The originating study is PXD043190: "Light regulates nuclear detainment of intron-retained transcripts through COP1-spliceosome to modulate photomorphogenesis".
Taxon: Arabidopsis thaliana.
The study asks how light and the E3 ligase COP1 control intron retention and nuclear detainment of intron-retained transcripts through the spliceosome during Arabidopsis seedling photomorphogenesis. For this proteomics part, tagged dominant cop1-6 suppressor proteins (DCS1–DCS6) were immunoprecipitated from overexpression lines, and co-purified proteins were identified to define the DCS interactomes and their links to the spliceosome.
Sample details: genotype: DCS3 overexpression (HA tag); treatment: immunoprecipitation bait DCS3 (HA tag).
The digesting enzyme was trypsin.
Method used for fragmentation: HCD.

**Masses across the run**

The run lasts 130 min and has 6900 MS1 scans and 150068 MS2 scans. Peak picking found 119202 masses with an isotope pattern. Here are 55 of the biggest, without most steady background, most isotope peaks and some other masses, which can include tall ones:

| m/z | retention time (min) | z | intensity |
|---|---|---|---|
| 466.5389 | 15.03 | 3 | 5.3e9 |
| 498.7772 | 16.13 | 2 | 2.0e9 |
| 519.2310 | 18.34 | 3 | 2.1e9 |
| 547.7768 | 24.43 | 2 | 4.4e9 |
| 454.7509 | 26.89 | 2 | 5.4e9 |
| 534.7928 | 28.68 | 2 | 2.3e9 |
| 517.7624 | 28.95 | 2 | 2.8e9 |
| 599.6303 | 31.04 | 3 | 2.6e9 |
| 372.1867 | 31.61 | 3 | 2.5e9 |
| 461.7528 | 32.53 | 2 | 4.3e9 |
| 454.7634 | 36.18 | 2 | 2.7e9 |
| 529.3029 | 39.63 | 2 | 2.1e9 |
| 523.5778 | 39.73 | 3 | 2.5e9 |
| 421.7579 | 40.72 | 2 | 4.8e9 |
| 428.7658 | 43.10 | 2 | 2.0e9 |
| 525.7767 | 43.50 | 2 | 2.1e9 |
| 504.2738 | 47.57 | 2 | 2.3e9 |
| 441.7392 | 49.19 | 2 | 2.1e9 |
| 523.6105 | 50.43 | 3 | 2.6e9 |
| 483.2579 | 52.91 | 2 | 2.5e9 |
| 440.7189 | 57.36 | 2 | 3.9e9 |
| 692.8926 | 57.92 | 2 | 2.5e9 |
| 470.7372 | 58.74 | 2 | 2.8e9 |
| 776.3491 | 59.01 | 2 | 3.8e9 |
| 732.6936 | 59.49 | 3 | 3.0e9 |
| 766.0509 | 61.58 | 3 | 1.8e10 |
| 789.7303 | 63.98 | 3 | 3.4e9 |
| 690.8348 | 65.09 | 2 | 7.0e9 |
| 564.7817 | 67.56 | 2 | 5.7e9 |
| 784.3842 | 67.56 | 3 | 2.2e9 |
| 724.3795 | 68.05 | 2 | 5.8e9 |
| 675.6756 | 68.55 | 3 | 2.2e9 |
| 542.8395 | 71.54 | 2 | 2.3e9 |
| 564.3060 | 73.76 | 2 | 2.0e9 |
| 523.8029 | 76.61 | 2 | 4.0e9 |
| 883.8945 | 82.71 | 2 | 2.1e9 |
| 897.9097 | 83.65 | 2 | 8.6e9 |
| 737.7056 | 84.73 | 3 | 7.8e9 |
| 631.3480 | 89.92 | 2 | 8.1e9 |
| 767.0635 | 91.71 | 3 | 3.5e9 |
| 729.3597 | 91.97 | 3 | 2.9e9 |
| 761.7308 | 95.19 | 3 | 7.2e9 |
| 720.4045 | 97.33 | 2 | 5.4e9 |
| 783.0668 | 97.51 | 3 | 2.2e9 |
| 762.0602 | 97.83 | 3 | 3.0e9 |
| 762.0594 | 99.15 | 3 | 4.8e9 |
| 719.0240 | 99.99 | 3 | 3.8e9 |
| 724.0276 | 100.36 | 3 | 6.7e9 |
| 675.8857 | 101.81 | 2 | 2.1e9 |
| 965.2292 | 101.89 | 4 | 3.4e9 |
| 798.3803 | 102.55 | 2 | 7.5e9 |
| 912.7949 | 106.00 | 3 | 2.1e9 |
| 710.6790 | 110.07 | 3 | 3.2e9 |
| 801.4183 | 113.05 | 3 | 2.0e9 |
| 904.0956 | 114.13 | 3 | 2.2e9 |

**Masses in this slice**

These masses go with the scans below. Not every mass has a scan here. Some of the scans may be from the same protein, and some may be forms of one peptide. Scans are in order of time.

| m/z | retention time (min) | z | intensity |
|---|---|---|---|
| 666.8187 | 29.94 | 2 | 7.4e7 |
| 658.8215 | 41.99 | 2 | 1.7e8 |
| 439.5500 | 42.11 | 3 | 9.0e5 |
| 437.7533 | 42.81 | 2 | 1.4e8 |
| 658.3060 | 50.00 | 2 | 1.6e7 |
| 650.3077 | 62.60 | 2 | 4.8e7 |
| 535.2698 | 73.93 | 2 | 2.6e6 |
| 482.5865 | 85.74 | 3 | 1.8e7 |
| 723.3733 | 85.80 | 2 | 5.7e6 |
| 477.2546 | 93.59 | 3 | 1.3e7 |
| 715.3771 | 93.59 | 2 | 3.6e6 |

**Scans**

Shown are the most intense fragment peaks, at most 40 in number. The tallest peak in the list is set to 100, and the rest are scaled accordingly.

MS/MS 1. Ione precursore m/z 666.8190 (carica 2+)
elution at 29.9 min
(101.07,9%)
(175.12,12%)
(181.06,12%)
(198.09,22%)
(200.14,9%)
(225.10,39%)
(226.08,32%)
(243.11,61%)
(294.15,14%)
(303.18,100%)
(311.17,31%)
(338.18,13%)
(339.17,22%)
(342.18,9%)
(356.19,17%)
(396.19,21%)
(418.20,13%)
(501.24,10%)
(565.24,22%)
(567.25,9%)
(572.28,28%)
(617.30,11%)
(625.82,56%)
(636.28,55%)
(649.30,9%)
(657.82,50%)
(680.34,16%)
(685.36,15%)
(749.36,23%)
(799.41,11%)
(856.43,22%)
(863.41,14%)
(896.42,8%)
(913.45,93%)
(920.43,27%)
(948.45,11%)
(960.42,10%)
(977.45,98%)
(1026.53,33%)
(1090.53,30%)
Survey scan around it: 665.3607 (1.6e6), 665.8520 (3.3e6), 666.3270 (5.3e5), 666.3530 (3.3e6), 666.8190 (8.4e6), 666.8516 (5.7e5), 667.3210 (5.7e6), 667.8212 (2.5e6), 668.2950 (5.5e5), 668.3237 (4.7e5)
Peak assignments:
101.07: a(1)+
175.12: y(1)+
225.10: b(2)-H2O+
226.08: b(2)-NH3+
243.11: b(2)+
303.18: y(2)+
338.18: b(3)-H2O+
339.17: b(3)-NH3+
342.18: internal-NIGG
356.19: b(3)+
396.19: b(4)-NH3+
418.20: y(3)+
501.24: y(4)-CH4SO+
565.24: y(4)+
567.25: b(6)-NH3+
572.28: y(5)-CH4SO+
636.28: y(5)+
657.82: parent-H2O++
680.34: b(7)-NH3+
685.36: y(6)-CH4SO+
749.36: y(6)+
799.41: y(7)-CH4SO+
856.43: y(8)-CH4SO+
863.41: y(7)+
913.45: y(9)-CH4SO+
920.43: y(8)+
960.42: y(9)-NH3+
977.45: y(9)+
1026.53: y(10)-CH4SO+
1090.53: y(10)+
Peptide matches: {"QNIGGNLAM[+15.9949]DQR": 0.99}
Protein: DExH-box ATP-dependent RNA helicase DExH12 (BRR2A, Q9SYP1)

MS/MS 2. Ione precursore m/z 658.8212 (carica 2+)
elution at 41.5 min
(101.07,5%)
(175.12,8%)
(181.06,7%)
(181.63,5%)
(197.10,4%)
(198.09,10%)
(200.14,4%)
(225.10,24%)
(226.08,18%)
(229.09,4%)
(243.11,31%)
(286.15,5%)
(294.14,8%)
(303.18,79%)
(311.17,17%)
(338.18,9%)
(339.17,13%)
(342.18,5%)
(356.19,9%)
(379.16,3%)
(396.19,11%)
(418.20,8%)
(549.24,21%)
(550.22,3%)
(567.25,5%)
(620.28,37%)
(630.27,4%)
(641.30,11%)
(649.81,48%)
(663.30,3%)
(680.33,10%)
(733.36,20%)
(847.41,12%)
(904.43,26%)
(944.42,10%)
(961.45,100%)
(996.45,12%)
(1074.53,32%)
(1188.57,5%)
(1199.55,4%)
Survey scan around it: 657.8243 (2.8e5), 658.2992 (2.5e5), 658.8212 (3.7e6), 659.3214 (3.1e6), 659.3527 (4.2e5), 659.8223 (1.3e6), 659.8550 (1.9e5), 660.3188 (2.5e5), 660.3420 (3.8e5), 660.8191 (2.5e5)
Against scan 1, this peptide measures about 16.00 Da lighter. Shared peaks include that scan's b(2)+, b(3)+, y(1)+, y(2)+ and y(3)+. Moved by the same mass: scan 1's y(4)+ to 549.24, y(5)+ to 620.28, y(6)+ to 733.36, y(7)+ to 847.41, y(8)+ to 904.43.
Peak assignments:
101.07: a(1)+
175.12: y(1)+
225.10: b(2)-H2O+
226.08: b(2)-NH3+
229.09: internal-GGN
243.11: b(2)+
286.15: y(2)-NH3+
303.18: y(2)+
338.18: b(3)-H2O+
339.17: b(3)-NH3+
342.18: internal-NIGG
356.19: b(3)+
396.19: b(4)-NH3+
418.20: y(3)+
549.24: y(4)+
567.25: b(6)-NH3+
620.28: y(5)+
649.81: parent-H2O++
680.33: b(7)-NH3+
733.36: y(6)+
847.41: y(7)+
904.43: y(8)+
944.42: y(9)-NH3+
961.45: y(9)+
996.45: b(10)-H2O+
1074.53: y(10)+
1188.57: y(11)+
Peptide matches: {"QNIGGNLAMDQR": 0.99}
Protein: DExH-box ATP-dependent RNA helicase DExH12 (BRR2A, Q9SYP1)

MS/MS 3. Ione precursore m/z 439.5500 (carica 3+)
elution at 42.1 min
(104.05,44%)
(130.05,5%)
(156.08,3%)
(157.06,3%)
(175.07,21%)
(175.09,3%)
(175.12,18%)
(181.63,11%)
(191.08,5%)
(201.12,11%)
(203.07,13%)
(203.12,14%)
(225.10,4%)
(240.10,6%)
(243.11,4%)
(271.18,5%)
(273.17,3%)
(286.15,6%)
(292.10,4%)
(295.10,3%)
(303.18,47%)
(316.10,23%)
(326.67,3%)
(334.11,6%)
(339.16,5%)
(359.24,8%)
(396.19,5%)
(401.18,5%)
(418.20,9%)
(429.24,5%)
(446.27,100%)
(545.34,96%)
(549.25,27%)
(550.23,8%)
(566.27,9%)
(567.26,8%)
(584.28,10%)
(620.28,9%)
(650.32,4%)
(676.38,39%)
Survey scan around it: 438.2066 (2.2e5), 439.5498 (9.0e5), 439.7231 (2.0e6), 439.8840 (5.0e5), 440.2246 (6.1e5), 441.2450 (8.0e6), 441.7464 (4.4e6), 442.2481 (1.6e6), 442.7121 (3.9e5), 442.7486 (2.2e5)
The same neutral mass as scan 2, at another charge. Recurring here: that scan's b(2)+, y(1)+, y(2)+, y(3)+, y(4)+ and y(5)+.
Peak assignments:
104.05: imm M
175.12: y(1)+
225.10: b(2)-H2O+
243.11: b(2)+
286.15: y(2)-NH3+
303.18: y(2)+
339.16: b(3)-NH3+
396.19: b(4)-NH3+
401.18: y(3)-NH3+
418.20: y(3)+
549.25: y(4)+
566.27: b(6)-H2O+
567.26: b(6)-NH3+
584.28: b(6)+
620.28: y(5)+
Peptide matches: {"QNIGGNLAMDQR": 0.99}
Protein: DExH-box ATP-dependent RNA helicase DExH12 (BRR2A, Q9SYP1)
Probably co-isolated: DSMVSALR (2+, m/z 439.72): b(2)+ 203.07, b(3)+ 334.11, y(3)+ 359.24, y(4)+ 446.27, y(5)+ 545.34, y(6)+ 676.38

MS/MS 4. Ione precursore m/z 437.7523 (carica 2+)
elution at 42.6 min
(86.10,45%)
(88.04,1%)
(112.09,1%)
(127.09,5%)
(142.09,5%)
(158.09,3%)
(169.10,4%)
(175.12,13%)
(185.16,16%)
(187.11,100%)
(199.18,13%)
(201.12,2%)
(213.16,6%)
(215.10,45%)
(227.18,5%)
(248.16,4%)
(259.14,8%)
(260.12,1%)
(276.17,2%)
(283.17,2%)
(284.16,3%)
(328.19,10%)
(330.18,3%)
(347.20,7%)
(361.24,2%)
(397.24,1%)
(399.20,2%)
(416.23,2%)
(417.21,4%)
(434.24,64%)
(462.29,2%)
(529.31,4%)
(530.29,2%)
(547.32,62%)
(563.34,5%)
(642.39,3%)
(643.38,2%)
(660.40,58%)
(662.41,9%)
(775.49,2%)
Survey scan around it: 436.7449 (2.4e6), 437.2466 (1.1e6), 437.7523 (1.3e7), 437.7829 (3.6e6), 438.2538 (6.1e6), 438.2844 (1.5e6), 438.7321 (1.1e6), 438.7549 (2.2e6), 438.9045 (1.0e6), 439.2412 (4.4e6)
Peak assignments:
86.10: imm L/I
88.04: a(1)+
112.09: imm R-NH3
158.09: y(1)-NH3+
175.12: y(1)+
185.16: internal-VL-CO
187.11: a(2)+
199.18: internal-LL-CO
201.12: internal-LS
213.16: internal-VL
215.10: b(2)+
227.18: internal-LL
259.14: y(2)-NH3+
260.12: internal-SAT
276.17: y(2)+
328.19: b(3)+
330.18: y(3)-NH3+
347.20: y(3)+
416.23: y(4)-H2O+
417.21: y(4)-NH3+
434.24: y(4)+
529.31: y(5)-H2O+
530.29: y(5)-NH3+
547.32: y(5)+
642.39: y(6)-H2O+
643.38: y(6)-NH3+
660.40: y(6)+
Peptide matches: {"DVLLSATR": 0.99}
Protein: DExH-box ATP-dependent RNA helicase DExH12 (BRR2A, Q9SYP1)

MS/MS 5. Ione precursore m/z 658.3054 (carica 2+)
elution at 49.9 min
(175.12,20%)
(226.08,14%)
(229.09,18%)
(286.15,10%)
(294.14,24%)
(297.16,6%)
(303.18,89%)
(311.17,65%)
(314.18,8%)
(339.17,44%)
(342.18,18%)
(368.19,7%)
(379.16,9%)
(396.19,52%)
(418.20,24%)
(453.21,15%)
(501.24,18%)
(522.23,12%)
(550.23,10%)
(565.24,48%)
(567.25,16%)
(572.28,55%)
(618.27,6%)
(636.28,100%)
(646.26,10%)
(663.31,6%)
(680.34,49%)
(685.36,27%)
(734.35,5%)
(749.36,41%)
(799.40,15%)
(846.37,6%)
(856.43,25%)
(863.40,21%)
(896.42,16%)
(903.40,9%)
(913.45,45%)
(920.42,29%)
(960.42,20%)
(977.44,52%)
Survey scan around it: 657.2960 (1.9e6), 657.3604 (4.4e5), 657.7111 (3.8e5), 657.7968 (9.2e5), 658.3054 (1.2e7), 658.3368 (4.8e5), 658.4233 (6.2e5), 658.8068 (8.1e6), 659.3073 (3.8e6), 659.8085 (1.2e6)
Against scan 1, this peptide measures about 17.03 Da lighter. Recurring here: that scan's y(2)+, y(3)+, y(4)+, y(5)+, y(6)+, y(7)+, y(8)+ and y(9)+. Shifted by that mass: that scan's b(2)+ to 226.08, b(3)+ to 339.17.
Peak assignments:
175.12: y(1)+
226.08: b(2)+
229.09: internal-GGN
286.15: y(2)-NH3+
303.18: y(2)+
311.17: a(3)+
339.17: b(3)+
342.18: internal-NIGG
368.19: a(4)+
379.16: b(4)-NH3+
396.19: b(4)+
418.20: y(3)+
453.21: b(5)+
501.24: y(4)-CH4SO+
550.23: b(6)-NH3+
565.24: y(4)+
567.25: b(6)+
572.28: y(5)-CH4SO+
636.28: y(5)+
663.31: b(7)-NH3+
680.34: b(7)+
685.36: y(6)-CH4SO+
734.35: b(8)-NH3+
749.36: y(6)+
799.40: y(7)-CH4SO+
846.37: y(7)-NH3+
856.43: y(8)-CH4SO+
863.40: y(7)+
903.40: y(8)-NH3+
913.45: y(9)-CH4SO+
920.42: y(8)+
960.42: y(9)-NH3+
977.44: y(9)+
Peptide matches: {"[-17.0265]-QNIGGNLAM[+15.9949]DQR": 0.99}
Protein: DExH-box ATP-dependent RNA helicase DExH12 (BRR2A, Q9SYP1)

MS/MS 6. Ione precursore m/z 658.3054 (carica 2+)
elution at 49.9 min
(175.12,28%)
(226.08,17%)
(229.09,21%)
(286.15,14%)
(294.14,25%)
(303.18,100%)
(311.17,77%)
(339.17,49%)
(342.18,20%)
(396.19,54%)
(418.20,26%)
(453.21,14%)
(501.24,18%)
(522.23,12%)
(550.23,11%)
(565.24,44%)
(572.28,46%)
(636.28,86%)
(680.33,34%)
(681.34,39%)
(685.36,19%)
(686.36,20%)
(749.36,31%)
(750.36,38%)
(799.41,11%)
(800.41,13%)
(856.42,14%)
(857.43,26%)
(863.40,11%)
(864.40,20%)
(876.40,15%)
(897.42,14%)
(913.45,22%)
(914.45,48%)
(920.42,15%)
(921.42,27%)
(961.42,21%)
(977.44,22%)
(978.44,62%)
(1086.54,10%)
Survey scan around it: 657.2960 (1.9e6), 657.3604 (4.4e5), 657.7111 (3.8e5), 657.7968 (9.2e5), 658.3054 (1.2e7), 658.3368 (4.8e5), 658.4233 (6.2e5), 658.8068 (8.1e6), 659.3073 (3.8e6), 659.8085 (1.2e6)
Same precursor as scan 5 and at about the same time. Recurring here: that scan's y(2)+, y(3)+, y(4)+, y(5)+, y(6)+, y(7)+, y(8)+ and y(9)+.
Peak assignments:
175.12: y(1)+
226.08: b(2)+
229.09: internal-GGN
286.15: y(2)-NH3+
303.18: y(2)+
311.17: a(3)+
339.17: b(3)+
342.18: internal-NIGG
396.19: b(4)+
418.20: y(3)+
453.21: b(5)+
501.24: y(4)-CH4SO+
550.23: b(6)-NH3+
565.24: y(4)+
572.28: y(5)-CH4SO+
636.28: y(5)+
680.33: b(7)+
685.36: y(6)-CH4SO+
749.36: y(6)+
799.41: y(7)-CH4SO+
856.42: y(8)-CH4SO+
863.40: y(7)+
913.45: y(9)-CH4SO+
920.42: y(8)+
977.44: y(9)+
Peptide matches: {"[-17.0265]-QNIGGNLAM[+15.9949]DQR": 0.99}
Protein: DExH-box ATP-dependent RNA helicase DExH12 (BRR2A, Q9SYP1)

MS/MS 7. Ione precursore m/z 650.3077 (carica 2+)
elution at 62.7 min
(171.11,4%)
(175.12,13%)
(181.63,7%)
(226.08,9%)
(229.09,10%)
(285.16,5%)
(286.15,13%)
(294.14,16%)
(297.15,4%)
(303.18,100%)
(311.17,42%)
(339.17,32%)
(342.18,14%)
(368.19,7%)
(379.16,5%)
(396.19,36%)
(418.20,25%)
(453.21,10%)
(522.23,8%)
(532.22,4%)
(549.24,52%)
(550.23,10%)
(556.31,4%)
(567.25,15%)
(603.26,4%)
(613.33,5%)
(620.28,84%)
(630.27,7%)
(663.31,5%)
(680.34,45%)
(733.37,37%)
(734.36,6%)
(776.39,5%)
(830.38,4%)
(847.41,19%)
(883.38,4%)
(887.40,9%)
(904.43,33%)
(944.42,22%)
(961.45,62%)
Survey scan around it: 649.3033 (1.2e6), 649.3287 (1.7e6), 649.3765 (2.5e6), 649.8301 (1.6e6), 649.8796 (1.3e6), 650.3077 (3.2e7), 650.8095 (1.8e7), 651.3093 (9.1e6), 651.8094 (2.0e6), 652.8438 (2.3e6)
Compared with scan 5, this peptide measures about 16.00 Da lighter. Shared peaks include scan 5's b(3)+, b(4)+, b(5)+, b(6)+, b(7)+, y(1)+, y(2)+ and y(3)+. Shifted by that mass: scan 5's y(4)+ to 549.24, y(5)+ to 620.28, y(6)+ to 733.37, y(7)+ to 847.41, y(8)+ to 904.43.
Peak assignments:
171.11: internal-IG
175.12: y(1)+
226.08: b(2)+
229.09: internal-GGN
286.15: y(2)-NH3+
303.18: y(2)+
311.17: a(3)+
339.17: b(3)+
342.18: internal-NIGG
368.19: a(4)+
379.16: b(4)-NH3+
396.19: b(4)+
418.20: y(3)+
453.21: b(5)+
532.22: y(4)-NH3+
549.24: y(4)+
550.23: b(6)-NH3+
567.25: b(6)+
603.26: y(5)-NH3+
620.28: y(5)+
663.31: b(7)-NH3+
680.34: b(7)+
733.37: y(6)+
830.38: y(7)-NH3+
847.41: y(7)+
887.40: y(8)-NH3+
904.43: y(8)+
944.42: y(9)-NH3+
961.45: y(9)+
Peptide matches: {"[-17.0265]-QNIGGNLAMDQR": 0.99}
Protein: DExH-box ATP-dependent RNA helicase DExH12 (BRR2A, Q9SYP1)

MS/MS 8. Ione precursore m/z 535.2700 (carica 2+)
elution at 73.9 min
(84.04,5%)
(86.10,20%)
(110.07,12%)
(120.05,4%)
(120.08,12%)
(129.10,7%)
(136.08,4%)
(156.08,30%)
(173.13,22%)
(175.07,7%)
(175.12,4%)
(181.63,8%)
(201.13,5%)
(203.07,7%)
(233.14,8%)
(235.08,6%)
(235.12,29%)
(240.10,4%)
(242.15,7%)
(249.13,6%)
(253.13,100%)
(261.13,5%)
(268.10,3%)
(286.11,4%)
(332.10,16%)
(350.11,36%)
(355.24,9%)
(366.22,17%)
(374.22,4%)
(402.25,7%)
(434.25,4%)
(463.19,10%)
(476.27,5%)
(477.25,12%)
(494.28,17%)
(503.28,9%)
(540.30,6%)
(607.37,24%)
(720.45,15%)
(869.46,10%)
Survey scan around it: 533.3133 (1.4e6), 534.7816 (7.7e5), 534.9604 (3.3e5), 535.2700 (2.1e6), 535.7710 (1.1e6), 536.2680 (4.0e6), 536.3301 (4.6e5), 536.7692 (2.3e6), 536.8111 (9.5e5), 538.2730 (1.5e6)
Peak assignments:
84.04: imm Q-NH3
86.10: imm L/I
110.07: imm H
156.08: y(1)+
175.07: a(2)+
203.07: b(2)+
233.14: internal-M[+15.9949]L-CO
235.08: internal-SM[+15.9949]
235.12: y(2)-H2O+
242.15: internal-LQ
253.13: y(2)+
261.13: internal-M[+15.9949]L
286.11: b(3)-CH4SO+
332.10: b(3)-H2O+
350.11: b(3)+
355.24: internal-LLQ
366.22: y(3)+
374.22: internal-M[+15.9949]LL
402.25: y(7)-CH4SO++
434.25: y(7)++
463.19: b(4)+
476.27: y(4)-H2O+
477.25: y(4)-NH3+
494.28: y(4)+
503.28: parent-CH4SO++
607.37: y(5)+
720.45: y(6)+
Peptide matches: {"DSM[+15.9949]LLQLPH": 0.99}
Protein: DExH-box ATP-dependent RNA helicase DExH12 (BRR2A, Q9SYP1) (or a close relative)

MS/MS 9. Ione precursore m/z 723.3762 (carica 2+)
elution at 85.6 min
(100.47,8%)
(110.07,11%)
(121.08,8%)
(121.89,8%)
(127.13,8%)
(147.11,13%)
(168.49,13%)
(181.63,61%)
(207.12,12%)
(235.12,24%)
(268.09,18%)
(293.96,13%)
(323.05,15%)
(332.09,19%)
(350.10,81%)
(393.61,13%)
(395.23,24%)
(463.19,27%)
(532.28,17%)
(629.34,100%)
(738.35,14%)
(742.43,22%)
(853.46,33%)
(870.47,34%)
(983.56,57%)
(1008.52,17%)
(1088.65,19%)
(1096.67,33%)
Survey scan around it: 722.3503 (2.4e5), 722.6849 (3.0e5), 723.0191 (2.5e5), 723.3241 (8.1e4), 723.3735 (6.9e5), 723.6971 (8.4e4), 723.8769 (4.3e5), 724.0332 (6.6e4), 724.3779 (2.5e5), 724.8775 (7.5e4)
Compared with scan 8, the neutral mass is about 376.21 Da heavier. Shared peaks include scan 8's b(3)+ and b(4)+. Moved by the same mass: that scan's y(1)+ to 532.28 (y(4)+ here), y(2)+ to 629.34 (y(5)+ here), y(3)+ to 742.43 (y(6)+ here), y(4)+ to 870.47 (y(7)+ here), y(5)+ to 983.56 (y(8)+ here).
Peak assignments:
110.07: imm H
147.11: y(1)+
207.12: internal-PH-CO
235.12: internal-PH
332.09: b(3)-H2O+
350.10: b(3)+
395.23: y(3)+
463.19: b(4)+
532.28: y(4)+
629.34: y(5)+
742.43: y(6)+
853.46: y(7)-NH3+
870.47: y(7)+
983.56: y(8)+
1096.67: y(9)+
Peptide matches: {"DSM[+15.9949]LLQLPHFTK": 0.99}
Protein: DExH-box ATP-dependent RNA helicase DExH12 (BRR2A, Q9SYP1) (or a close relative)

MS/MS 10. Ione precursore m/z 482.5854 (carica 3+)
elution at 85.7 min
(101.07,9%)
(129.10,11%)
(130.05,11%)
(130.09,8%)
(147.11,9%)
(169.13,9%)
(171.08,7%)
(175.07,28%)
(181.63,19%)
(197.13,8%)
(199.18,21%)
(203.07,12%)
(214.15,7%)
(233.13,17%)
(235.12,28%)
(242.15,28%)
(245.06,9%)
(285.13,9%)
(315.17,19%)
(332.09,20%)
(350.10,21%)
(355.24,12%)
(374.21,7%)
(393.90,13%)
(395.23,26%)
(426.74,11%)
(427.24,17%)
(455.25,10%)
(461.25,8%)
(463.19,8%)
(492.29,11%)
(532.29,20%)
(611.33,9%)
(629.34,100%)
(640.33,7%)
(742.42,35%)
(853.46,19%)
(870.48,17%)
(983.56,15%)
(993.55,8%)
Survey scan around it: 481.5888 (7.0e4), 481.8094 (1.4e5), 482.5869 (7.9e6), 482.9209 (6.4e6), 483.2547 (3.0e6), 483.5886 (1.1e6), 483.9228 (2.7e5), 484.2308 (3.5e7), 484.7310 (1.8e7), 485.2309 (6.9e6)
Same neutral mass as scan 9, at another charge and at about the same time. Recurring here: scan 9's b(4)+, y(1)+, y(3)+, y(4)+, y(5)+, y(6)+, y(7)+ and y(8)+.
Peak assignments:
101.07: imm Q
129.10: y(1)-H2O+
130.09: y(1)-NH3+
147.11: y(1)+
175.07: a(2)+
203.07: b(2)+
214.15: internal-LQ-CO
235.12: internal-PH
242.15: internal-LQ
285.13: internal-HF
315.17: y(5)++
332.09: b(3)-H2O+
350.10: b(3)+
355.24: internal-LLQ
374.21: internal-M[+15.9949]LL
395.23: y(3)+
426.74: y(7)-H2O++
427.24: y(7)-NH3++
461.25: parent-CH4SO+++
463.19: b(4)+
492.29: y(8)++
532.29: y(4)+
611.33: y(5)-H2O+
629.34: y(5)+
640.33: b(6)-CH4SO+
742.42: y(6)+
853.46: y(7)-NH3+
870.48: y(7)+
983.56: y(8)+
Peptide matches: {"DSM[+15.9949]LLQLPHFTK": 0.99}
Protein: DExH-box ATP-dependent RNA helicase DExH12 (BRR2A, Q9SYP1) (or a close relative)

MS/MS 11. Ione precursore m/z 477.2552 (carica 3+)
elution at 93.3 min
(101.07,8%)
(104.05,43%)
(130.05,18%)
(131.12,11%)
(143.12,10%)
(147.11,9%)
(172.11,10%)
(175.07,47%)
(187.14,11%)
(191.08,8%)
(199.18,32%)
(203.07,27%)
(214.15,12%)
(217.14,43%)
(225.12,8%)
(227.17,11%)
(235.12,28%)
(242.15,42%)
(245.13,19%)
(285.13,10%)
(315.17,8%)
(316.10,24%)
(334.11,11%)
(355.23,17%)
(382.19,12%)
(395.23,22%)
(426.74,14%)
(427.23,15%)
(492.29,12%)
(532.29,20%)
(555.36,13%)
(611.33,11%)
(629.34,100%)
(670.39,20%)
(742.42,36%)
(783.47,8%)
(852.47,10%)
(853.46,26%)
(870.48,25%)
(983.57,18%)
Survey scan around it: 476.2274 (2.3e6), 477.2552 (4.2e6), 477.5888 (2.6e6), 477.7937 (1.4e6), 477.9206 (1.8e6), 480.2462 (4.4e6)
Compared with scan 10, this peptide measures about 15.99 Da lighter. Shared peaks include scan 10's y(3)+, y(4)+, y(5)+, y(5)++, y(6)+, y(7)+, y(8)+ and y(8)++. Shifted by that mass: scan 10's b(3)+ to 334.11.
Peak assignments:
101.07: imm Q
104.05: imm M
147.11: y(1)+
175.07: a(2)+
199.18: internal-LL-CO
203.07: b(2)+
214.15: internal-LQ-CO
217.14: internal-ML-CO
227.17: internal-LL
235.12: internal-PH
242.15: internal-LQ
245.13: internal-ML
285.13: internal-HF
315.17: y(5)++
316.10: b(3)-H2O+
334.11: b(3)+
355.23: internal-LLQ
382.19: internal-PHF
395.23: y(3)+
426.74: y(7)-H2O++
427.23: y(7)-NH3++
492.29: y(8)++
532.29: y(4)+
611.33: y(5)-H2O+
629.34: y(5)+
742.42: y(6)+
852.47: y(7)-H2O+
853.46: y(7)-NH3+
870.48: y(7)+
983.57: y(8)+
Peptide matches: {"DSMLLQLPHFTK": 0.99}
Protein: DExH-box ATP-dependent RNA helicase DExH12 (BRR2A, Q9SYP1) (or a close relative)

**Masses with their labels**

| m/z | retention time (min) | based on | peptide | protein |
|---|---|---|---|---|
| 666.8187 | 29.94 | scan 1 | QNIGGNLAM[+15.9949]DQR | BRR2A |
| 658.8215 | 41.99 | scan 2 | QNIGGNLAMDQR | BRR2A |
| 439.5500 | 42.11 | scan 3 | QNIGGNLAMDQR | BRR2A |
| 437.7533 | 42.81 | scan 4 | DVLLSATR | BRR2A |
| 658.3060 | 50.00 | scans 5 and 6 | [-17.0265]-QNIGGNLAM[+15.9949]DQR | BRR2A |
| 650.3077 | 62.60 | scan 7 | [-17.0265]-QNIGGNLAMDQR | BRR2A |
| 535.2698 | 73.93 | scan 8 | DSM[+15.9949]LLQLPH | BRR2A (or a close relative) |
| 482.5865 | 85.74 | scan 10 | DSM[+15.9949]LLQLPHFTK | BRR2A (or a close relative) |
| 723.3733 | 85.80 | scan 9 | DSM[+15.9949]LLQLPHFTK | BRR2A (or a close relative) |
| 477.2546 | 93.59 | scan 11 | DSMLLQLPHFTK | BRR2A (or a close relative) |
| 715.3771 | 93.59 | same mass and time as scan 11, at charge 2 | DSMLLQLPHFTK | BRR2A (or a close relative) |

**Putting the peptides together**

- Scans 1, 2, 3, 4, 5, 6, 7, 8, 9, 10 and 11: 4 peptides of DExH-box ATP-dependent RNA helicase DExH12 (BRR2A, Q9SYP1). These scans cover residues 1929-1948 and 1984-1995 of its 2171 residues. 2 of the peptides could also come from a close relative.